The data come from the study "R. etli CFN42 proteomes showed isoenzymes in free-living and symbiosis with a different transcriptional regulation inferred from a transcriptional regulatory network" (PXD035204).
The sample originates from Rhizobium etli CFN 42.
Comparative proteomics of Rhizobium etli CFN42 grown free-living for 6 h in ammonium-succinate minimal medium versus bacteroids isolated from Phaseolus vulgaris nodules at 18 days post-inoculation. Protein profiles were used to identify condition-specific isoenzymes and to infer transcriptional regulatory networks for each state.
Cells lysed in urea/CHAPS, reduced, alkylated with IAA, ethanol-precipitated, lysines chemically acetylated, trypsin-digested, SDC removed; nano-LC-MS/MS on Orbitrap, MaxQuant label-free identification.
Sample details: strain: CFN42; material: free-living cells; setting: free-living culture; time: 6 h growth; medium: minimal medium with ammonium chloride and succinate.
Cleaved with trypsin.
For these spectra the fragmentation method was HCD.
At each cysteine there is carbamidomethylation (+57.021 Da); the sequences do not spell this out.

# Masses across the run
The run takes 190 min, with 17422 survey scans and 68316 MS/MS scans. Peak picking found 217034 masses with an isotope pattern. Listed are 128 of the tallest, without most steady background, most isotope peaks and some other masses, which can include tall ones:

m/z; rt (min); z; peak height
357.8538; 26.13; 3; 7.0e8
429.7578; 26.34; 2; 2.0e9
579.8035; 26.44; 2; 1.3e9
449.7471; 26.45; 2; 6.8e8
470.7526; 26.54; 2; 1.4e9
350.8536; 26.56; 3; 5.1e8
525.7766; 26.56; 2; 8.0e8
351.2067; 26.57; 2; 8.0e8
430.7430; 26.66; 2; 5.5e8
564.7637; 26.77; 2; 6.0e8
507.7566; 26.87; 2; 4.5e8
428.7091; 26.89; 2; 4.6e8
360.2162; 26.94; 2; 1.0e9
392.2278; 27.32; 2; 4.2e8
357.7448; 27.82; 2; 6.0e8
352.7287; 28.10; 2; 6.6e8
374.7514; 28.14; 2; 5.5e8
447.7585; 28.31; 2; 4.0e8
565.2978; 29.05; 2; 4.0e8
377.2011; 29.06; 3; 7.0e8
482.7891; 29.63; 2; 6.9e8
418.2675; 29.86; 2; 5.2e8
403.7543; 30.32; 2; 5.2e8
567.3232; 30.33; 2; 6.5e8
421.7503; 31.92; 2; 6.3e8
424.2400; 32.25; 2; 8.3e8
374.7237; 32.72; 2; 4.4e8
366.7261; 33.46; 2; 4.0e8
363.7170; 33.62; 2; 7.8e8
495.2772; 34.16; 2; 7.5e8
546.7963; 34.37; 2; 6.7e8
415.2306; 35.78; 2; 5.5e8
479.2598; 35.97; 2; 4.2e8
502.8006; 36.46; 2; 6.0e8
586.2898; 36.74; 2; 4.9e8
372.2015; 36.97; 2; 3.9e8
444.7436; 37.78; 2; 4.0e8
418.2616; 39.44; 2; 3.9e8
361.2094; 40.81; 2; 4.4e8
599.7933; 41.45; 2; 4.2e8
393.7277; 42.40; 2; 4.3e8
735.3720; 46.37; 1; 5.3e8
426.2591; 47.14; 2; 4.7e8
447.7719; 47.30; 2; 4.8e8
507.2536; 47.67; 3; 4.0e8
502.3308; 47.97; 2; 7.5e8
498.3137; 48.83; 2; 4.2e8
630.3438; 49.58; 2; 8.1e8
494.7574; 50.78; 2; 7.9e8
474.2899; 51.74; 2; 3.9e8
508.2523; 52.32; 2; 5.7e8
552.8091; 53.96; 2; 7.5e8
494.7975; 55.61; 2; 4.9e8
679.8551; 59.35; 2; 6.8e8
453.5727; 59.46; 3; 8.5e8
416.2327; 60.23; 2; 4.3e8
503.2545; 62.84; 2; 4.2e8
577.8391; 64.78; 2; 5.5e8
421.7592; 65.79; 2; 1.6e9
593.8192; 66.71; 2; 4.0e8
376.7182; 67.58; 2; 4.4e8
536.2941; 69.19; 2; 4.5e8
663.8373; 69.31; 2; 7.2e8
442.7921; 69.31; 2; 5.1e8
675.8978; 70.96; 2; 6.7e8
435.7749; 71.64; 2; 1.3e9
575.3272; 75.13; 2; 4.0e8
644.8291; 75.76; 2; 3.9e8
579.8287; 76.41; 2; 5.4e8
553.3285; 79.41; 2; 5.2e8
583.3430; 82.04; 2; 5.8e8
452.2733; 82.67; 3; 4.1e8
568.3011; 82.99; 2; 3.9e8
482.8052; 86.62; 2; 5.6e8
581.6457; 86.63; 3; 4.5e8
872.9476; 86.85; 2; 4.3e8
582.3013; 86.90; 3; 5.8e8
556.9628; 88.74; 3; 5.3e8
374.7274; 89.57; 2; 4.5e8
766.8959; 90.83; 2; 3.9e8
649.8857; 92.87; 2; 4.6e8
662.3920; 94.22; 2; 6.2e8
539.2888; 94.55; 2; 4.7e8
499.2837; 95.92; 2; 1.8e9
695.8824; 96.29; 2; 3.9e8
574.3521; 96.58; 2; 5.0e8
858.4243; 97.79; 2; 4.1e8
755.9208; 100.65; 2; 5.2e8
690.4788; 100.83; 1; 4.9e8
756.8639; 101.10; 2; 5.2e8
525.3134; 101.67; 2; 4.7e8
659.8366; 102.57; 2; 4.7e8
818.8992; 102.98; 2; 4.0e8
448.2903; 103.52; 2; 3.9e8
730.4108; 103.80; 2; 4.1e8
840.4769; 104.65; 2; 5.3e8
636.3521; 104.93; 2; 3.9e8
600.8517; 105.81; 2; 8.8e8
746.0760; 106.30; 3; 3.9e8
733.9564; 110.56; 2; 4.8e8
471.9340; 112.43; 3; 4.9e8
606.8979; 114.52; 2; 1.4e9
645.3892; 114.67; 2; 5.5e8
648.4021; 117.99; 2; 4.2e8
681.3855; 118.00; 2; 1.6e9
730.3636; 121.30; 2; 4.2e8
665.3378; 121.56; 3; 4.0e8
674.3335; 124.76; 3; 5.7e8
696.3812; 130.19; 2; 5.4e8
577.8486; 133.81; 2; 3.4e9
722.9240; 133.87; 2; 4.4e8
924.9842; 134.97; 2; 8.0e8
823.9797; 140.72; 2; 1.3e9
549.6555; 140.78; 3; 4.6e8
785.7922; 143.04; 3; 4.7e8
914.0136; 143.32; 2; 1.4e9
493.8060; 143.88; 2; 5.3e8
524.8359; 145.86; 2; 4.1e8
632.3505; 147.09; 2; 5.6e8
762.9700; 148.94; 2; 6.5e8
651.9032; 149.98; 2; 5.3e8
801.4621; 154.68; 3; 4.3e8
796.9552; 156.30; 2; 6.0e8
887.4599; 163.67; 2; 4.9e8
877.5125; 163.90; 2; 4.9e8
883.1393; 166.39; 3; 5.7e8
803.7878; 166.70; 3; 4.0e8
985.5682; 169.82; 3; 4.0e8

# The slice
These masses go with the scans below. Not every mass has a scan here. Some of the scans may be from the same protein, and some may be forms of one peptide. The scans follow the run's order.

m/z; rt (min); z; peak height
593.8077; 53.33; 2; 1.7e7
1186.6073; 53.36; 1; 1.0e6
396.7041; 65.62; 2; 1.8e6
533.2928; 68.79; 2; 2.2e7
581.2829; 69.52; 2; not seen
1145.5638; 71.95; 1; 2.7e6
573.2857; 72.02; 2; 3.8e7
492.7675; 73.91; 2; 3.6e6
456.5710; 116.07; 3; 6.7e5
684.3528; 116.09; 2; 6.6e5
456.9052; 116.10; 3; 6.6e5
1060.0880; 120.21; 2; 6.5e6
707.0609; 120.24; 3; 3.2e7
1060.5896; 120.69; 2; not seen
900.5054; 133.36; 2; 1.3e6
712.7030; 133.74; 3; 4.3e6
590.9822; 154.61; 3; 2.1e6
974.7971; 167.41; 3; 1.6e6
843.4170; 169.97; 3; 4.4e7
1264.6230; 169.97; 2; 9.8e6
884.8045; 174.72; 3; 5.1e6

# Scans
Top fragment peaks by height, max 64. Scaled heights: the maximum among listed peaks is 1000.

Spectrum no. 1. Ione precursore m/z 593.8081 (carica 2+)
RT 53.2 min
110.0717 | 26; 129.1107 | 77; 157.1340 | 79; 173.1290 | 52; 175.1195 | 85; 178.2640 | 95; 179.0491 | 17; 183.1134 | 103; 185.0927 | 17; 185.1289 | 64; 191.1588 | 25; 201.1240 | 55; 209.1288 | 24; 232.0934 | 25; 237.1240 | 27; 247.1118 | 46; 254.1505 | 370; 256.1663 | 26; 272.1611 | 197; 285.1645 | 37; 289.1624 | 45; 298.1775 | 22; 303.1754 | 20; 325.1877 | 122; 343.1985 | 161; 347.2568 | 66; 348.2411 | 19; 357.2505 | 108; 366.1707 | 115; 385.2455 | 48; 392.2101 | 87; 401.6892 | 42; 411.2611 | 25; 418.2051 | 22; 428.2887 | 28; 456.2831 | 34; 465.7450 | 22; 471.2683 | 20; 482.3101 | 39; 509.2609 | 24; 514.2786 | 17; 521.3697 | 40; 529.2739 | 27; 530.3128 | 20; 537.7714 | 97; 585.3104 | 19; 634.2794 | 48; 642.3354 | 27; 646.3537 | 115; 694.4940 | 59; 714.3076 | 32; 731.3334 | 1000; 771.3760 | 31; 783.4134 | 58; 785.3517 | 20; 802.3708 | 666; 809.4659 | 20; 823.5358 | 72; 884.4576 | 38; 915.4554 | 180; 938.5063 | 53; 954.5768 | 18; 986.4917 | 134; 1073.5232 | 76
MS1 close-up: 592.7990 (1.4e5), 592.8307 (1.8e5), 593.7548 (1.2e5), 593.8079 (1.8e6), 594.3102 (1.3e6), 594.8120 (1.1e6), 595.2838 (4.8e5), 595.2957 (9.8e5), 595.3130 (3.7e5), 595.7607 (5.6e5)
Proposed peptides:
#1 LSAIAPSEENR (confidence 99%)
Labelled peaks: y_1 at 175.12, y_2 at 289.16, y_3 at 418.21, y_5 at 634.28, y_6 at 731.33, y_6^2+ at 366.17, y_7 at 802.37, y_7^2+ at 401.69, y_8 at 915.46, y_9 at 986.49, y_10 at 1073.52, b_2 at 201.12, b_3 at 272.16, b_4 at 385.25, b_5 at 456.28, y_6-NH3 at 714.31, y_7-NH3 at 785.35, b_2-H2O at 183.11, b_3-H2O at 254.15, a_2 at 173.13, a_4 at 357.25, a_5 at 428.29, int(AI-CO) at 157.13, int(PS) at 185.09, int(AI) at 185.13, int(AIA) at 256.17, int(SAIA) at 343.20

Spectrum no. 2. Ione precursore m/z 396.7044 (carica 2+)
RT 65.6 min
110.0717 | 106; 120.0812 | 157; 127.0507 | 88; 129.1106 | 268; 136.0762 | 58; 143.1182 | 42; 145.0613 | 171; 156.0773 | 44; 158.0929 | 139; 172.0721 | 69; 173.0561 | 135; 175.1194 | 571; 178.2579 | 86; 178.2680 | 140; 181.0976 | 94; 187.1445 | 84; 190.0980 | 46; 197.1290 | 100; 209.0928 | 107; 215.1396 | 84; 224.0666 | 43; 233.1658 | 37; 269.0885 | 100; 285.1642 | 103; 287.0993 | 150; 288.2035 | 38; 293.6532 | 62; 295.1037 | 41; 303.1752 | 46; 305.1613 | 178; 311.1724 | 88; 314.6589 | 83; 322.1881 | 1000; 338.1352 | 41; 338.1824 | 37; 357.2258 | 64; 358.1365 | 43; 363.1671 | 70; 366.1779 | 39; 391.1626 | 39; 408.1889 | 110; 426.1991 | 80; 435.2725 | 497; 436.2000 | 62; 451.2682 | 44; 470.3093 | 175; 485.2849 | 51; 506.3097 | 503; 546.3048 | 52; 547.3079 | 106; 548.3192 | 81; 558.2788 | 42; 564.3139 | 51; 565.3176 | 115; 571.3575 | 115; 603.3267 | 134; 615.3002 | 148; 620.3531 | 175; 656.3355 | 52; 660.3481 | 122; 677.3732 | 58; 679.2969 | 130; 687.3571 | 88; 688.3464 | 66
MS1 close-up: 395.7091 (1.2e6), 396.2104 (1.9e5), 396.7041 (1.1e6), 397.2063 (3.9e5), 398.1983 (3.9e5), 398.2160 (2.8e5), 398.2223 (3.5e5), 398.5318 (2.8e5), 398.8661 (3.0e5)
Proposed peptides:
#1 DGNALFR (confidence 99%)
Labelled peaks: y_1 at 175.12, y_2 at 322.19, y_3 at 435.27, y_4 at 506.31, y_5 at 620.35, y_6 at 677.37, b_2 at 173.06, b_3 at 287.10, b_4 at 358.14, y_1-NH3 at 158.09, y_2-NH3 at 305.16, y_5-NH3 at 603.33, y_6-NH3 at 660.35, b_3-H2O at 269.09, a_2 at 145.06, int(GN) at 172.07, imm(F) at 120.08

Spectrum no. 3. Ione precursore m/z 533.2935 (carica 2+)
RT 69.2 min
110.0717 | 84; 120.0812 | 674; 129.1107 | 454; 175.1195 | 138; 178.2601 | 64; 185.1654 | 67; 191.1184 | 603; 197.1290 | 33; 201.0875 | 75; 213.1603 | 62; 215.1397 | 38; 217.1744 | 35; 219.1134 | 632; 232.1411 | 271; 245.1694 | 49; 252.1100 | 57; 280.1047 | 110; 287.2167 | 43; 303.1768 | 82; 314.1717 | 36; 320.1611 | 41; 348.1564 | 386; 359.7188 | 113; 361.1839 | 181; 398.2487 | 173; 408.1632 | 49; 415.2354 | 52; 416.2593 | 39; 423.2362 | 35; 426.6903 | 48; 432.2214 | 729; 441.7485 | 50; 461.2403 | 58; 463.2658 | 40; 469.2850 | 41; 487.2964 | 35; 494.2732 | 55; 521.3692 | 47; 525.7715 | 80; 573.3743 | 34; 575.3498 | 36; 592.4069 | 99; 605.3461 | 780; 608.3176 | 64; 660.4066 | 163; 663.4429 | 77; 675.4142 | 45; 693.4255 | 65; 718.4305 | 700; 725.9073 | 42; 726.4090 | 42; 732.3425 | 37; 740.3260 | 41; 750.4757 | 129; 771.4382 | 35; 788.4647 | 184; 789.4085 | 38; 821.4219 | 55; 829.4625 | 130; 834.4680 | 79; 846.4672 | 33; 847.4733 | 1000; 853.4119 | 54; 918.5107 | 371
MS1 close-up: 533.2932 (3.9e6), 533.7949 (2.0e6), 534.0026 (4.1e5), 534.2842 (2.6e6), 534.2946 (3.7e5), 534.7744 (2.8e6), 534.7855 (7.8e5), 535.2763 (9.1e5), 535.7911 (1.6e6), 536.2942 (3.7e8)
Proposed peptides:
#1 FAELM[Oxidation]VIAR (confidence 65%)
Labelled peaks: y_1 at 175.12, y_5 at 605.35, y_5^2+ at 303.18, y_6 at 718.43, y_6^2+ at 359.72, y_7 at 847.47, y_8 at 918.51, b_2 at 219.11, b_3 at 348.16, b_4 at 461.24, y_7-H2O at 829.46, y_7-H2O^2+ at 415.24, a_2 at 191.12, a_3 at 320.16, int(VI-CO) at 185.17, int(AE) at 201.09, int(VI) at 213.16, int(AEL) at 314.17, imm(F) at 120.08

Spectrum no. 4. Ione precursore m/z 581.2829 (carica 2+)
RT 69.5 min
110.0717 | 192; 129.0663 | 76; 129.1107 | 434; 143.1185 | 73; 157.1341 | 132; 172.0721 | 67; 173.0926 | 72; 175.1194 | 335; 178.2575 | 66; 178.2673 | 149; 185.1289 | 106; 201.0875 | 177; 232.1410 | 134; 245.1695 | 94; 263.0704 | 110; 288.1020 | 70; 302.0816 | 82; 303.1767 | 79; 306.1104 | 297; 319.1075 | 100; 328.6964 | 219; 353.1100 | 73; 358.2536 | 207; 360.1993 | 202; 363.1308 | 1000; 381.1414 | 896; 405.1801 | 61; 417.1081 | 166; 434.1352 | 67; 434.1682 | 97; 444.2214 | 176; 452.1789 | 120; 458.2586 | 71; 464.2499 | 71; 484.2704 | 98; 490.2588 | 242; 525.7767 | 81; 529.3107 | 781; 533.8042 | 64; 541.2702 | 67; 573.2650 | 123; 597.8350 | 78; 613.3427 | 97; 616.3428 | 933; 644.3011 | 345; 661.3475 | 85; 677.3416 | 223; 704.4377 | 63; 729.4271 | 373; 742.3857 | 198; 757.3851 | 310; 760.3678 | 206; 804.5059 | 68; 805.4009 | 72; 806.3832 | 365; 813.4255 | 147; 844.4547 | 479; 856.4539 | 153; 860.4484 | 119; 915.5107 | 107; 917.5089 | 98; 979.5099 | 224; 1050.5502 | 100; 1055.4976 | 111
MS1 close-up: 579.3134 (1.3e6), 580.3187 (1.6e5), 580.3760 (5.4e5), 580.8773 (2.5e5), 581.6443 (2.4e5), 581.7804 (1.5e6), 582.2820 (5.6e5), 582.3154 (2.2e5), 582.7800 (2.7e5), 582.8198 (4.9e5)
Proposed peptides:
#1 GTM[Oxidation]VLAEPDGR (confidence 99%)
Labelled peaks: y_1 at 175.12, y_2 at 232.14, y_4 at 444.22, y_5 at 573.27, y_6 at 644.30, y_7 at 757.39, y_8 at 856.45, b_3 at 306.11, b_4 at 405.18, b_3-H2O at 288.10
Probably co-isolated: GNM[Oxidation]DLSPSGIR, 2+, precursor 581.78. Ions: b_2 at 172.07, b_3 at 319.11, b_4 at 434.14, y_5 at 529.31, y_6 at 616.34, y_7 at 729.43, y_8 at 844.45

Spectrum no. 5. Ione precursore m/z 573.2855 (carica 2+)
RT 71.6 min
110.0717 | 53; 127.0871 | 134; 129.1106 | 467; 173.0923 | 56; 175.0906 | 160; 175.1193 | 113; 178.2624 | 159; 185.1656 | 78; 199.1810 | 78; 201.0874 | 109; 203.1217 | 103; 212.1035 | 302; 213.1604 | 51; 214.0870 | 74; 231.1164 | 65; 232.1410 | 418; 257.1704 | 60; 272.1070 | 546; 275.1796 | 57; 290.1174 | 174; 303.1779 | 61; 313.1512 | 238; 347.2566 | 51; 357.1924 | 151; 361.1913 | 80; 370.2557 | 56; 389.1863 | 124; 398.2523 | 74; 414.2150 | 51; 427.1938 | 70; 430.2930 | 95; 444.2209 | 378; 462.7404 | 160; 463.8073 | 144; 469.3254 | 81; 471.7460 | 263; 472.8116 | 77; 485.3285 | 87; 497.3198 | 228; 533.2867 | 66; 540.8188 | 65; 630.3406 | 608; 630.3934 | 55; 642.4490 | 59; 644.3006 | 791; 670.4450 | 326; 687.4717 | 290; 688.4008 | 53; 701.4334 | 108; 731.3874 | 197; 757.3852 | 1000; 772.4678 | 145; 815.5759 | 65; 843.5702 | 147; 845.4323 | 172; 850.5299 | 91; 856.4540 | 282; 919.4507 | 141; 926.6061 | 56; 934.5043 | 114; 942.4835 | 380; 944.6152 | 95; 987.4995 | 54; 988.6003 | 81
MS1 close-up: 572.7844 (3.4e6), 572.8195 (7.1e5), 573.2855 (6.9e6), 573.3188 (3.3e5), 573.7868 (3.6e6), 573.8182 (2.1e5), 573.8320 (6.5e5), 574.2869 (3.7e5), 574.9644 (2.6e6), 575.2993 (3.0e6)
Relative to scan 4, the neutral mass is about 15.99 Da lighter. Shared peaks include that scan's y_1, y_2, y_4, y_6, y_7 and y_8. Moved by the same mass: that scan's b_3 to 290.12, b_4 to 389.19.
Proposed peptides:
#1 GTMVLAEPDGR (confidence 99%)
Labelled peaks: y_1 at 175.12, y_2 at 232.14, y_4 at 444.22, y_6 at 644.30, y_7 at 757.39, y_8 at 856.45, y_9 at 987.50, b_3 at 290.12, b_4 at 389.19, y_4-NH3 at 427.19, b_3-H2O at 272.11, a_4 at 361.19
Probably co-isolated: AMPNTPAMVGR, 2+, precursor 572.78. Ions: y_5 at 533.29, y_6 at 630.34, y_7 at 731.39, y_8 at 845.43, y_9 at 942.48

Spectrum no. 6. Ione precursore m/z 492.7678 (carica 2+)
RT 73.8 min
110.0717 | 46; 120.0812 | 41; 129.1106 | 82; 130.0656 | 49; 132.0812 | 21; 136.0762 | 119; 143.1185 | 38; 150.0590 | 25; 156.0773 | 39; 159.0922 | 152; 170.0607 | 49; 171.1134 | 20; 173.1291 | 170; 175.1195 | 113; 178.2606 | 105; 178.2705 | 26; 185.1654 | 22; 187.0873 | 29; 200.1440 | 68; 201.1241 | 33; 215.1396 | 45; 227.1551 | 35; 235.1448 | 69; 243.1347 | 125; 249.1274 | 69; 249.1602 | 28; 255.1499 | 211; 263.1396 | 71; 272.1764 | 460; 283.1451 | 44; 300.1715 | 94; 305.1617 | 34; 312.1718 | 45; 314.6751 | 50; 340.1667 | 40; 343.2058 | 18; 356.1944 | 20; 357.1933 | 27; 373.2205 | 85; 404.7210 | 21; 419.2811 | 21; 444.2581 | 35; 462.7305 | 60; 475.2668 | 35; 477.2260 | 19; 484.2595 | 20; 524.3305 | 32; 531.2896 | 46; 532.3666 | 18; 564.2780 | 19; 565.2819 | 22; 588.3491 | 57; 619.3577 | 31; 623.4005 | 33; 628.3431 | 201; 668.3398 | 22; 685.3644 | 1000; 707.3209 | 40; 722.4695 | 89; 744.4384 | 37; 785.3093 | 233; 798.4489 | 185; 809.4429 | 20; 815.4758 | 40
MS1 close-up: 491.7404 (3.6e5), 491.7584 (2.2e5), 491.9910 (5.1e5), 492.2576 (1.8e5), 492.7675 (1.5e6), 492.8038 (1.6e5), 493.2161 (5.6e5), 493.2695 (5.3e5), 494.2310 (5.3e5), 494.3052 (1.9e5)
Proposed peptides:
#1 WLGPSAPTR (confidence 99%)
Labelled peaks: y_1 at 175.12, y_3 at 373.22, y_4 at 444.26, y_5 at 531.29, y_6 at 628.34, y_6^2+ at 314.68, y_7 at 685.36, y_8 at 798.45, b_2 at 300.17, b_3 at 357.19, y_3-NH3 at 356.19, y_7-NH3 at 668.34, a_2 at 272.18, p-NH3^2+ at 484.26, imm(W) at 159.09
Probably co-isolated: GLAGVIATQR, 2+, precursor 493.29. Ions: b_2 at 171.11, y_4 at 475.27, y_5 at 588.35, y_7 at 744.44, y_8 at 815.48

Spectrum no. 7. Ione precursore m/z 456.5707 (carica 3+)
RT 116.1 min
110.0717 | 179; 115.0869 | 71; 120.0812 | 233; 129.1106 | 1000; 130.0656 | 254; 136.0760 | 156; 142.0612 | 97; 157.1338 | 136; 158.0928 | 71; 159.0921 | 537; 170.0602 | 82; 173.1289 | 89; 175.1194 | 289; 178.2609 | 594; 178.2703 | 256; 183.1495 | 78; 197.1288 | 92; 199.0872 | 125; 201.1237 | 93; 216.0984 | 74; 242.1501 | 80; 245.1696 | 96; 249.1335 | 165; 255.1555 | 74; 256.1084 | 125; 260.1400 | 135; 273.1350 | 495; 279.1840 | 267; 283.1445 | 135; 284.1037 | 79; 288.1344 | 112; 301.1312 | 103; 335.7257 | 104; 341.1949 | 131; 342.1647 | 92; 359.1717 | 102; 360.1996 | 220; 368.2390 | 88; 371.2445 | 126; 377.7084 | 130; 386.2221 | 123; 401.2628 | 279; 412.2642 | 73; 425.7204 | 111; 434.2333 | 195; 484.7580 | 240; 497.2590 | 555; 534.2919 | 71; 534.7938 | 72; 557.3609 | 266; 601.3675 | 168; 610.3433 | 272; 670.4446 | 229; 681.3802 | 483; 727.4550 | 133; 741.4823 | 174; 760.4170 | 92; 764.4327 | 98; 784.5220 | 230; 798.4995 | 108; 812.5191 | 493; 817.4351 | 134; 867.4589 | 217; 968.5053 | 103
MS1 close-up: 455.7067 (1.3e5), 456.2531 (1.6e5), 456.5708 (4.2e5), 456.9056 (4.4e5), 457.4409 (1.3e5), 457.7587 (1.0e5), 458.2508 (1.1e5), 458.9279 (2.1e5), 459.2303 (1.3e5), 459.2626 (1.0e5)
Proposed peptides:
#1 NWVTWAIHANR (confidence 99%)
Labelled peaks: y_1 at 175.12, y_3 at 360.20, y_4 at 497.26, y_4^2+ at 249.13, y_5 at 610.34, y_6 at 681.38, y_6^2+ at 341.19, y_7 at 867.46, y_7^2+ at 434.23, y_8 at 968.51, y_8^2+ at 484.76, y_9^2+ at 534.29, b_2 at 301.13, y_1-NH3 at 158.09, y_7-NH3^2+ at 425.72, b_2-NH3 at 284.10, a_2 at 273.14, int(TWA) at 359.17, imm(H) at 110.07, imm(W) at 159.09, y_9^2+ 13C at 534.79

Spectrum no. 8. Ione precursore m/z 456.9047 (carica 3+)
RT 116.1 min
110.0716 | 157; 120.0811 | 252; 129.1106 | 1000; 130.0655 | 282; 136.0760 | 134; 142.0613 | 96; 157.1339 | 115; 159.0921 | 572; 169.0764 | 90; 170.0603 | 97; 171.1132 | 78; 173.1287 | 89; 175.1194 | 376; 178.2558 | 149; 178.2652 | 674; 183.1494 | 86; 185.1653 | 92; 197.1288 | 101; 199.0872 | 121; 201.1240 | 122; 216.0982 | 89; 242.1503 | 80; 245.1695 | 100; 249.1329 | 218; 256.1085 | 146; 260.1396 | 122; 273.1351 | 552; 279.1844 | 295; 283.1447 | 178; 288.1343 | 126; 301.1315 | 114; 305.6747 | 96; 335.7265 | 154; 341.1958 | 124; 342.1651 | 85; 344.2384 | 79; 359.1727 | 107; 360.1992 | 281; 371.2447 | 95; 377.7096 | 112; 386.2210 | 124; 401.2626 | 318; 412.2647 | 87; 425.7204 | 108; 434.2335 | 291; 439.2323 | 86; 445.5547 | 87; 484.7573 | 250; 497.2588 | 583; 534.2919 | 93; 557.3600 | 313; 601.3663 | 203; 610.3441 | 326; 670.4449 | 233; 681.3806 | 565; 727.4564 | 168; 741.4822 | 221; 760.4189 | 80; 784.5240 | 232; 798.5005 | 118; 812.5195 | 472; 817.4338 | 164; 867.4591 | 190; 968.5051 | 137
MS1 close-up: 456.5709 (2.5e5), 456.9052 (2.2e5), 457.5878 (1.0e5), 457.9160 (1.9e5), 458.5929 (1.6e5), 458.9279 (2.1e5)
Proposed peptides:
#1 NWVTWAIHANR picked at isotope +1 (confidence 99%)
Labelled peaks: y_1 at 175.12, y_3 at 360.20, y_4 at 497.26, y_4^2+ at 249.13, y_5 at 610.34, y_5^2+ at 305.67, y_6 at 681.38, y_6^2+ at 341.20, y_7 at 867.46, y_7^2+ at 434.23, y_8 at 968.51, y_8^2+ at 484.76, y_9^2+ at 534.29, b_2 at 301.13, y_7-NH3^2+ at 425.72, a_2 at 273.14, int(TWA) at 359.17, imm(H) at 110.07, imm(W) at 159.09

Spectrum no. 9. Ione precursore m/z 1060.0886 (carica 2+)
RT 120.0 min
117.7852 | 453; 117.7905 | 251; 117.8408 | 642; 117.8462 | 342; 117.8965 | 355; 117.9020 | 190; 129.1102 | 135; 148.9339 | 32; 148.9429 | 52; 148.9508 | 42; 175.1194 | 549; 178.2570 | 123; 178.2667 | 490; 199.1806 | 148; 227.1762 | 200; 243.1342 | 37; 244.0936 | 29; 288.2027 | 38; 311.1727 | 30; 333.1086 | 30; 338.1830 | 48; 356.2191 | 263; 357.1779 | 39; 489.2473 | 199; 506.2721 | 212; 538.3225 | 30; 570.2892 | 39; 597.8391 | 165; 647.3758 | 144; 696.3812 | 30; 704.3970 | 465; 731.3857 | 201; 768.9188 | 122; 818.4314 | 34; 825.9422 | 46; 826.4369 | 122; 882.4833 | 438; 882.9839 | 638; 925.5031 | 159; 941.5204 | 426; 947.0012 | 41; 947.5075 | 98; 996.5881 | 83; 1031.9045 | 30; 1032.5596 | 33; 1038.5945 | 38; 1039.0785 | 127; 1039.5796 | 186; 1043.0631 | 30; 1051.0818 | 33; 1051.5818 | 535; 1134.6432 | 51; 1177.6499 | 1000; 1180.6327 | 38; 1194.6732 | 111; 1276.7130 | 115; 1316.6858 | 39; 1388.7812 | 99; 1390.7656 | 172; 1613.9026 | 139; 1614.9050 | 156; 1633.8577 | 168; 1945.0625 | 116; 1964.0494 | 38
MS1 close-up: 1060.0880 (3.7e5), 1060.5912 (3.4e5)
Proposed peptides:
#1 ILEINENVPRPLPQPAYR (confidence 99%)
Labelled peaks: y_1 at 175.12, y_2 at 338.18, y_4 at 506.27, y_6 at 731.39, y_8 at 941.52, y_10 at 1194.67, y_10^2+ at 597.84, y_11^2+ at 647.38, y_12^2+ at 704.40, y_13^2+ at 768.92, y_14^2+ at 825.94, y_15^2+ at 882.48, y_16^2+ at 947.00, b_2 at 227.18, b_3 at 356.22, b_7 at 826.44, b_8 at 925.50, b_12 at 1388.78, b_14 at 1613.90, b_17 at 1945.06, y_4-NH3 at 489.25, y_10-NH3 at 1177.65, y_11-NH3 at 1276.71, y_12-NH3 at 1390.77, y_14-NH3 at 1633.86, b_16-NH3^2+ at 882.98, a_2 at 199.18, p-H2O^2+ at 1051.08, p-NH3^2+ at 1051.58, int(LE) at 243.13, int(NE) at 244.09, int(NVP) at 311.17, int(EIN) at 357.18, b_14 13C at 1614.91

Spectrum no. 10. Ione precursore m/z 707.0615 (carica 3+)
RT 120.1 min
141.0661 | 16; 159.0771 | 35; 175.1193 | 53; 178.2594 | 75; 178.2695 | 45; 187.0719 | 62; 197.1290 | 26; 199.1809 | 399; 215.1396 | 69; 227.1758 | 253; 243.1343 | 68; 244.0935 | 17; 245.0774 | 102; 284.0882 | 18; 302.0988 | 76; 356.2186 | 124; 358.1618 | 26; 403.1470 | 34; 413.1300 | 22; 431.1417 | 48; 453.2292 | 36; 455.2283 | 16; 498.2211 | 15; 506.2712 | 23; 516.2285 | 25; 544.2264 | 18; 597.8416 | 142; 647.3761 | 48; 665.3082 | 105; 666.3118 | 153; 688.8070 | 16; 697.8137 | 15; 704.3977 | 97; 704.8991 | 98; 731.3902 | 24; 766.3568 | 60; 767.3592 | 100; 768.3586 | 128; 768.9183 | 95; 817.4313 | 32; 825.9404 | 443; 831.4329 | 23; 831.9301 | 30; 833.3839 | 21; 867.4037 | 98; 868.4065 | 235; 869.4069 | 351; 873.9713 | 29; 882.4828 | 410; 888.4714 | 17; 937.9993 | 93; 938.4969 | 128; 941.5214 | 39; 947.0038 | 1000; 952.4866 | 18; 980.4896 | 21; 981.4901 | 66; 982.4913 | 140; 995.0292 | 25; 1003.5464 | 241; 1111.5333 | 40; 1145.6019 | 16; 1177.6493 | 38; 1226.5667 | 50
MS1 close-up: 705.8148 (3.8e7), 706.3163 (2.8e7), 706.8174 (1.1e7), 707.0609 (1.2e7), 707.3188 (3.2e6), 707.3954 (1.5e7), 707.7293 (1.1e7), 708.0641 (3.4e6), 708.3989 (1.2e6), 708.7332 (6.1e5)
The same neutral mass as scan 9, in a different charge state and at about the same time. Recurring here: scan 9's y_8, y_10^2+, y_11^2+, y_12^2+, y_13^2+, y_14^2+, y_15^2+ and y_16^2+.
Proposed peptides:
#1 ILEINENVPRPLPQPAYR (confidence 99%)
Labelled peaks: y_1 at 175.12, y_4 at 506.27, y_6 at 731.39, y_8 at 941.52, y_10^2+ at 597.84, y_11^2+ at 647.38, y_12^2+ at 704.40, y_13^2+ at 768.92, y_14^2+ at 825.94, y_15^2+ at 882.48, y_16^2+ at 947.00, y_17^2+ at 1003.55, b_2 at 227.18, b_3 at 356.22, y_10-NH3 at 1177.65, y_14-NH3^2+ at 817.43, y_15-NH3^2+ at 873.97, y_16-H2O^2+ at 938.00, y_16-NH3^2+ at 938.50, y_17-NH3^2+ at 995.03, a_2 at 199.18, int(VP) at 197.13, int(LE-CO) at 215.14, int(LE) at 243.13, int(NE) at 244.09, y_12^2+ 13C at 704.90
Probably co-isolated: GEDELTTPDFMR, 2+, precursor 705.81. Ions: b_2 at 187.07, b_3 at 302.10, b_4 at 431.14, y_3 at 453.23, b_5 at 544.23, y_5 at 665.31, y_6 at 766.36, y_7 at 867.40, y_8 at 980.49

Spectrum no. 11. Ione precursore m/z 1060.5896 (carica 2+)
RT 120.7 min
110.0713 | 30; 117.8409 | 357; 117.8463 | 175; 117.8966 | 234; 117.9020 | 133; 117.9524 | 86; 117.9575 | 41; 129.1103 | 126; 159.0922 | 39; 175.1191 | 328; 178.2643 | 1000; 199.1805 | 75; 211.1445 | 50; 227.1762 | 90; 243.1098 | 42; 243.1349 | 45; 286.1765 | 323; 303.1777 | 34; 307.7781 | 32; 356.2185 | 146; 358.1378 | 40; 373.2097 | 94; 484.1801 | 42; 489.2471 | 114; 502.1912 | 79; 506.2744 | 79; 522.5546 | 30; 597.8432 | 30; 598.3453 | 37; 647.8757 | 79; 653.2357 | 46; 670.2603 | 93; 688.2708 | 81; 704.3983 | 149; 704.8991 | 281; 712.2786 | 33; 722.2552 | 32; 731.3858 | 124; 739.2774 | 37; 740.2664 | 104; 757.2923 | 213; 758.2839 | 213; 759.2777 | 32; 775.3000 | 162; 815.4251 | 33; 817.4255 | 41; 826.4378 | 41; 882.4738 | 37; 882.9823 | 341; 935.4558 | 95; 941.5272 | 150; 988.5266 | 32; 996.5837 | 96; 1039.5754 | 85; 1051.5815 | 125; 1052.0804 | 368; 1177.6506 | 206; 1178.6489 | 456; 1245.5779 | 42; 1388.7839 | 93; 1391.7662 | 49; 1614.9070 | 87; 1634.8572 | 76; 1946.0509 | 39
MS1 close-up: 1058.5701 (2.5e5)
Proposed peptides:
#1 ILEINENVPRPLPQPAYR picked at isotope +1 (confidence 99%)
Labelled peaks: y_1 at 175.12, y_4 at 506.27, y_6 at 731.39, y_8 at 941.53, y_10^2+ at 597.84, y_12^2+ at 704.40, y_15^2+ at 882.47, b_2 at 227.18, b_3 at 356.22, b_7 at 826.44, b_10 at 1178.65, b_12 at 1388.78, y_4-NH3 at 489.25, y_10-NH3 at 1177.65, y_14-NH3^2+ at 817.43, b_16-NH3^2+ at 882.98, a_2 at 199.18, p-NH3^2+ at 1051.58, int(NEN) at 358.14, y_10^2+ 13C at 598.35, y_12^2+ 13C at 704.90, p-NH3^2+ 13C at 1052.08

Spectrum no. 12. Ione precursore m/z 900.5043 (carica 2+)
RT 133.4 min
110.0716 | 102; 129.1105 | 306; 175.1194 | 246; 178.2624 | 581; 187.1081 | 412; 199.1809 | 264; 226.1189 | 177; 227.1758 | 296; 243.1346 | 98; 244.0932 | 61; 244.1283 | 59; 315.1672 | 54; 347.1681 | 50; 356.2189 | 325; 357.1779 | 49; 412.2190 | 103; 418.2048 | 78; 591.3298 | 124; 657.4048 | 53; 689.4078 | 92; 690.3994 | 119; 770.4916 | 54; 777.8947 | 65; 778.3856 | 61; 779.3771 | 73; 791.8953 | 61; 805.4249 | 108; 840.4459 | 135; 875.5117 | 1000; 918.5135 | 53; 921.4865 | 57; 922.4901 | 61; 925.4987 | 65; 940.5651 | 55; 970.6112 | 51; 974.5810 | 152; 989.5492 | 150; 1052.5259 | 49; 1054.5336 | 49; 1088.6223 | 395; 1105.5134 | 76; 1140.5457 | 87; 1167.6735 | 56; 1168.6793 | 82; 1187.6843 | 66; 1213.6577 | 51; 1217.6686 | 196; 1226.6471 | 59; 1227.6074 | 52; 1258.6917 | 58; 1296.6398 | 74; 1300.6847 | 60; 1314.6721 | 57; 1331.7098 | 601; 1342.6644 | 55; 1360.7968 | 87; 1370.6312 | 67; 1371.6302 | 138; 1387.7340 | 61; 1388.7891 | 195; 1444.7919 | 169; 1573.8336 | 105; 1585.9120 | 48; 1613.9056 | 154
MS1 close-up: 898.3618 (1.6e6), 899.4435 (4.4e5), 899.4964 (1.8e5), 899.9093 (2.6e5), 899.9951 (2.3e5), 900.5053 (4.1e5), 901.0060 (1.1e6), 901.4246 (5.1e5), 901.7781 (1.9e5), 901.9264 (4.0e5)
Against scan 9, the neutral mass is about 319.17 Da lighter. The peaks in common include that scan's b_2, b_3, b_8, b_12 and b_14. Shifted by that mass: scan 9's y_4 to 187.11 (y_2 here), y_6 to 412.22 (y_4 here), y_10 to 875.51 (y_8 here).
Proposed peptides:
#1 ILEINENVPRPLPQPA (confidence 99%)
Labelled peaks: y_2 at 187.11, y_3 at 315.17, y_4 at 412.22, y_8 at 875.51, y_9 at 974.58, y_10 at 1088.62, y_11 at 1217.67, y_12 at 1331.71, y_13 at 1444.79, y_14 at 1573.83, b_2 at 227.18, b_3 at 356.22, b_8 at 925.50, b_12 at 1388.79, b_14 at 1613.91, y_12-NH3 at 1314.67, b_11-NH3 at 1258.69, a_2 at 199.18, a_12 at 1360.80, a_14 at 1585.91, int(PQ) at 226.12, int(LE) at 243.13, int(NE) at 244.09, int(EIN) at 357.18, int(PRPLPQ) at 689.41

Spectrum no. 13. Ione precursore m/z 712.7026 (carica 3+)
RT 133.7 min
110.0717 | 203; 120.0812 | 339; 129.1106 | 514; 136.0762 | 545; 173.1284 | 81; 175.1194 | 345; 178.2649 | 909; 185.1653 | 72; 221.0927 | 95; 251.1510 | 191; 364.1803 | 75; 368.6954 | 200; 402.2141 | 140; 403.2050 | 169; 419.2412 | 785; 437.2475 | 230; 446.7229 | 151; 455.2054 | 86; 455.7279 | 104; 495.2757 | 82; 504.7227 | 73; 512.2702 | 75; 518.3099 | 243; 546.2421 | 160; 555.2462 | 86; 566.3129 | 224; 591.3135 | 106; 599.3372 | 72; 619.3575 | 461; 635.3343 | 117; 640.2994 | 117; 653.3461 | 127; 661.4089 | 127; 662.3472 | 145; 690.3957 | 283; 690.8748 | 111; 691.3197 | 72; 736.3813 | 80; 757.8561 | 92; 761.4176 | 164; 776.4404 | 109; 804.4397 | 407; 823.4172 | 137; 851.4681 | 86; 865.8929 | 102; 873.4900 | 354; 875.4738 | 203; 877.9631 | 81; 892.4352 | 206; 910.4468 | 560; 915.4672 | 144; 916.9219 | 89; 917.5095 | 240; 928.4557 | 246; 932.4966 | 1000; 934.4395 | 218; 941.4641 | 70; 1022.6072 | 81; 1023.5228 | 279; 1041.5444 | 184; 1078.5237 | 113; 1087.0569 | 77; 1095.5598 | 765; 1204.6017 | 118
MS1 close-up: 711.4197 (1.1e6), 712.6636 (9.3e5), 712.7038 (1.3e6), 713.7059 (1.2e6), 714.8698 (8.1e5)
Proposed peptides:
#1 HLMLASTSSIYGANATVPFR (confidence 99%)
Labelled peaks: y_1 at 175.12, y_3 at 419.24, y_4 at 518.31, y_5 at 619.36, y_6 at 690.40, y_7 at 804.44, y_8 at 875.47, y_9 at 932.50, y_10 at 1095.56, y_17^2+ at 877.96, b_2 at 251.15, b_4 at 495.28, b_5 at 566.31, b_6 at 653.35, b_9 at 928.46, b_10 at 1041.54, b_11 at 1204.60, y_3-NH3 at 402.21, y_9-NH3 at 915.47, b_3-H2O at 364.18, b_6-H2O at 635.33, b_7-H2O at 736.38, b_7-H2O^2+ at 368.70, b_8-H2O at 823.42, b_9-H2O at 910.45, b_9-H2O^2+ at 455.73, b_10-H2O at 1023.52, b_10-H2O^2+ at 512.27, int(YG) at 221.09, int(MLAS) at 403.21, imm(H) at 110.07, imm(F) at 120.08, imm(Y) at 136.08
Probably co-isolated: DRHAM[Oxidation]YFATLGVVASSIER, 3+, precursor 713.70. Ions: y_5 at 591.31, y_6 at 662.35, y_7 at 761.42, y_9 at 917.51

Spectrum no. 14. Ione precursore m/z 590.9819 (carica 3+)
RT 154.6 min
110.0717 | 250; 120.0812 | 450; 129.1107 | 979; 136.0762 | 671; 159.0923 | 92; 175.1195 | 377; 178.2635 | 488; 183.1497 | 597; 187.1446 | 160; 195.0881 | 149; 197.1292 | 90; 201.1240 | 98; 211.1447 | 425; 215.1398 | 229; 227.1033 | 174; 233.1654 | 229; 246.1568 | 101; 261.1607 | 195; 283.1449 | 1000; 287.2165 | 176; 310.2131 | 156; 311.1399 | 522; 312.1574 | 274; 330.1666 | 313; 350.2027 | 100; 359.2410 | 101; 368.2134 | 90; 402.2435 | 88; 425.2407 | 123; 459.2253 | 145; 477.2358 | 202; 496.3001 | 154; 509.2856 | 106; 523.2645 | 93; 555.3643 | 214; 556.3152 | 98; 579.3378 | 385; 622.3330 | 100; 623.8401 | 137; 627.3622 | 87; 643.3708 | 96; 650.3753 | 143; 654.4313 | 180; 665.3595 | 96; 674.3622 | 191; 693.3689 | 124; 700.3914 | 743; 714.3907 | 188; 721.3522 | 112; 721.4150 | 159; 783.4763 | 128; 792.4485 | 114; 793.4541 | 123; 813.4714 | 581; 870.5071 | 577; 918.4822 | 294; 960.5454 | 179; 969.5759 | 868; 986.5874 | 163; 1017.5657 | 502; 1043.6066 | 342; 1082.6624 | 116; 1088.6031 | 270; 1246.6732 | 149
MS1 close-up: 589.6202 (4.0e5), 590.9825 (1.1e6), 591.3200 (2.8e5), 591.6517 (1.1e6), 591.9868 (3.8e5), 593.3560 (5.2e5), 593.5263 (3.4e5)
Proposed peptides:
#1 YFITGTAGFIGFHLAR (confidence 99%)
Labelled peaks: y_1 at 175.12, y_2 at 246.16, y_3 at 359.24, y_4 at 496.30, y_5 at 643.37, y_6 at 700.39, y_7 at 813.47, y_8 at 960.55, y_9 at 1017.57, y_9^2+ at 509.29, y_10 at 1088.60, y_12 at 1246.67, y_12^2+ at 623.84, y_13^2+ at 674.36, b_2 at 311.14, y_13-H2O^2+ at 665.36, a_2 at 283.14, imm(H) at 110.07, imm(F) at 120.08, imm(Y) at 136.08

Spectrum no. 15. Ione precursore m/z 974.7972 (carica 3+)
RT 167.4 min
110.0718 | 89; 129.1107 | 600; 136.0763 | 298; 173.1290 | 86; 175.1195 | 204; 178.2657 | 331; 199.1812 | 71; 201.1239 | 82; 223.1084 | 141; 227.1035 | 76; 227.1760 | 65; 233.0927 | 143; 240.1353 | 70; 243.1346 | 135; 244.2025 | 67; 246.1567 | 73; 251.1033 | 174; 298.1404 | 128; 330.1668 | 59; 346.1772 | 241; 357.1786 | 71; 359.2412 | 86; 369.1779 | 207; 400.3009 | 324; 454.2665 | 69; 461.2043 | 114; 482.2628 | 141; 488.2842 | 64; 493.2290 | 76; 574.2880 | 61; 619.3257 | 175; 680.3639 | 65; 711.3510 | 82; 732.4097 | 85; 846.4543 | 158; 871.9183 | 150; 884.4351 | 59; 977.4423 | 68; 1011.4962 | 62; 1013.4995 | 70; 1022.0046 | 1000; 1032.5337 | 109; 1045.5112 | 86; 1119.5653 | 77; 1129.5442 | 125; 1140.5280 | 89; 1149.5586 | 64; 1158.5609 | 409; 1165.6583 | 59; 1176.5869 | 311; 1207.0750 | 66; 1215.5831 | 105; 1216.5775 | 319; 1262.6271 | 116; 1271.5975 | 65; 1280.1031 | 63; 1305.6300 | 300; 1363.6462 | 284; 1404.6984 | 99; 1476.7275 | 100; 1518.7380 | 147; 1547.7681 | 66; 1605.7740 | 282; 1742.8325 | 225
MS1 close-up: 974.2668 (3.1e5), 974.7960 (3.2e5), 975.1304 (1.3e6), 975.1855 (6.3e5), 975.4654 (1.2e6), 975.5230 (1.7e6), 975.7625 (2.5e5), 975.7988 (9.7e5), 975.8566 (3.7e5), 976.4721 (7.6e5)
Proposed peptides:
#1 YSLENPEAYIHSNVEGSWNIMEIAR (confidence 50%)
#2 YSLENPEAYLHSNVEGSWNIMEIAR (confidence 50%)
Labelled peaks for the first candidate: y_1 at 175.12, y_2 at 246.16, y_3 at 359.24, y_4 at 488.28, y_5 at 619.33, y_6 at 732.41, y_7 at 846.45, y_8 at 1032.53, y_9 at 1119.57, y_10 at 1176.59, y_11 at 1305.63, y_12 at 1404.70, y_13 at 1518.74, y_14 at 1605.77, y_15 at 1742.83, y_15^2+ at 871.92, y_18^2+ at 1045.51, y_20^2+ at 1158.56, y_21^2+ at 1215.58, y_22^2+ at 1280.10, b_2 at 251.10, b_4 at 493.23, y_20-H2O^2+ at 1149.56, y_21-NH3^2+ at 1207.08, y_22-NH3^2+ at 1271.60, b_2-H2O at 233.09, b_3-H2O at 346.18, a_2 at 223.11, int(SL-CO) at 173.13, int(SL) at 201.12, int(PE) at 227.10, int(LE) at 243.13, int(PEA) at 298.14, int(SLE) at 330.17, int(LEN) at 357.18, int(PEAY) at 461.20, int(PEAYI) at 574.29, int(PEAYIH) at 711.35, imm(H) at 110.07, imm(Y) at 136.08

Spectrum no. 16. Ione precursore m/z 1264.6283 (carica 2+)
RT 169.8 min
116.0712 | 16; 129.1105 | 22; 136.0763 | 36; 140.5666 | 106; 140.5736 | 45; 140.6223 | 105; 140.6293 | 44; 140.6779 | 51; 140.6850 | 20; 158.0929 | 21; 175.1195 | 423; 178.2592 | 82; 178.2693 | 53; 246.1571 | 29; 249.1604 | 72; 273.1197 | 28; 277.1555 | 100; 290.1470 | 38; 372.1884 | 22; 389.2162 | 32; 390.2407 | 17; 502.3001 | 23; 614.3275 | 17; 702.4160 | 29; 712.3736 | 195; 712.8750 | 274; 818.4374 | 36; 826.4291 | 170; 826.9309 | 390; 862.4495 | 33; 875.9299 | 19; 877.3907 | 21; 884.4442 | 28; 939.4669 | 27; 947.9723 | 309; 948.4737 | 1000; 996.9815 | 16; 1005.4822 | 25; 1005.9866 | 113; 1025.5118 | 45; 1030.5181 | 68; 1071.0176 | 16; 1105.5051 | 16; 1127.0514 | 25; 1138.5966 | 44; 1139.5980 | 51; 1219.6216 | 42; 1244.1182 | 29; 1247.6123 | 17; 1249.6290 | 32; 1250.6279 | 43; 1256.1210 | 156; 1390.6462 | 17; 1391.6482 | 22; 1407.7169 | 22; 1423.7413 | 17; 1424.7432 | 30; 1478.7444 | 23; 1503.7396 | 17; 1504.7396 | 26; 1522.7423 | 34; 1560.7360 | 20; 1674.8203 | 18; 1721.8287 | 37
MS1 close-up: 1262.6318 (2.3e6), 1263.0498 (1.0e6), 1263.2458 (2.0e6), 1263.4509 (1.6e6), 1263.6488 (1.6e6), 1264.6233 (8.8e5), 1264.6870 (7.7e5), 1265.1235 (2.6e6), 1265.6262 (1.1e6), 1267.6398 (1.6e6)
Proposed peptides:
#1 LYIEDGADIDRELYCSLLVDR (confidence 99%)
Labelled peaks: y_1 at 175.12, y_2 at 290.15, y_3 at 389.22, y_4 at 502.30, y_6 at 702.42, y_7 at 862.45, y_8 at 1025.51, y_9 at 1138.60, y_11 at 1423.74, y_11^2+ at 712.37, y_13^2+ at 826.43, y_16^2+ at 947.97, y_17^2+ at 1005.48, b_2 at 277.16, b_3 at 390.24, b_8 at 877.39, b_10 at 1105.51, b_12 at 1390.65, b_13 at 1503.74, y_1-NH3 at 158.09, y_2-NH3 at 273.12, y_3-NH3 at 372.19, y_10-H2O at 1249.63, y_16-NH3^2+ at 939.47, y_17-NH3^2+ at 996.98, a_2 at 249.16, p-NH3^2+ at 1256.12, imm(Y) at 136.08, y_11^2+ 13C at 712.88, y_9 13C at 1139.60, y_10-H2O 13C at 1250.63, b_12 13C at 1391.65, b_13 13C at 1504.74

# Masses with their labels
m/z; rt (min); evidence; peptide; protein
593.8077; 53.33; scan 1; LSAIAPSEENR; lpsL
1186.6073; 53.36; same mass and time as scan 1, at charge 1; LSAIAPSEENR; lpsL
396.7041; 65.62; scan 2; DGNALFR; sucC
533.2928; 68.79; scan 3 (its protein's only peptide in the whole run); FAELM[Oxidation]VIAR (uncertain); Adenylate cyclase protein (A0AAN1BPC1), if the peptide is right (rests on one peptide)
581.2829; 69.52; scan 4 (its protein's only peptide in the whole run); GTM[Oxidation]VLAEPDGR; rpmI (rests on one peptide)
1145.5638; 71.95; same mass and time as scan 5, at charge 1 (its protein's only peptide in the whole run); GTMVLAEPDGR; rpmI (rests on one peptide)
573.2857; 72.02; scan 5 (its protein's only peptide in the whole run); GTMVLAEPDGR; rpmI (rests on one peptide)
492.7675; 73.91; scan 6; WLGPSAPTR; Permease protein (Q2K866)
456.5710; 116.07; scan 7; NWVTWAIHANR; Permease protein (Q2K866)
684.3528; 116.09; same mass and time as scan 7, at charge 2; NWVTWAIHANR; Permease protein (Q2K866)
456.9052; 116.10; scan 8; NWVTWAIHANR picked at isotope +1; Permease protein (Q2K866)
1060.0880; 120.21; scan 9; ILEINENVPRPLPQPAYR; Hypothetical conserved membrane protein (Q2K634)
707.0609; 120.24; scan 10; ILEINENVPRPLPQPAYR; Hypothetical conserved membrane protein (Q2K634)
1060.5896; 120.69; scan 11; ILEINENVPRPLPQPAYR picked at isotope +1; Hypothetical conserved membrane protein (Q2K634)
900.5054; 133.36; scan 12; ILEINENVPRPLPQPA; Hypothetical conserved membrane protein (Q2K634)
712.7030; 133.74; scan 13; HLMLASTSSIYGANATVPFR; lpsL
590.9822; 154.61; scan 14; YFITGTAGFIGFHLAR; lpsL
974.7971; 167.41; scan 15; YSLENPEAYIHSNVEGSWNIMEIAR (I or L uncertain); lpsL
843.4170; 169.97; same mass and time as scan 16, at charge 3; LYIEDGADIDRELYCSLLVDR; sucC
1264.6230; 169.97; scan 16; LYIEDGADIDRELYCSLLVDR; sucC
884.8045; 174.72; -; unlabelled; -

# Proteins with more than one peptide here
- Scans 1, 13, 14 and 15: 4 peptides of UDP-glucuronic acid epimerase protein (lpsL, Q2K575). These scans cover residues 3-18, 91-115, 121-140 and 231-241 of its 338 residues.
- Scans 2 and 16: 2 peptides of Succinate--CoA ligase [ADP-forming] subunit beta (sucC, Q2K3F0). These scans cover residues 106-126 and 229-235 of its 397 residues.
- Scans 6, 7 and 8: 2 peptides of Permease protein (RHE_CH02189, Q2K866). These scans cover residues 13-21 and 110-120 of its 398 residues.
- Scans 9, 10, 11 and 12: 2 peptides of Hypothetical conserved membrane protein (RHE_CH02935, Q2K634). These scans cover residues 196-213 of its 246 residues.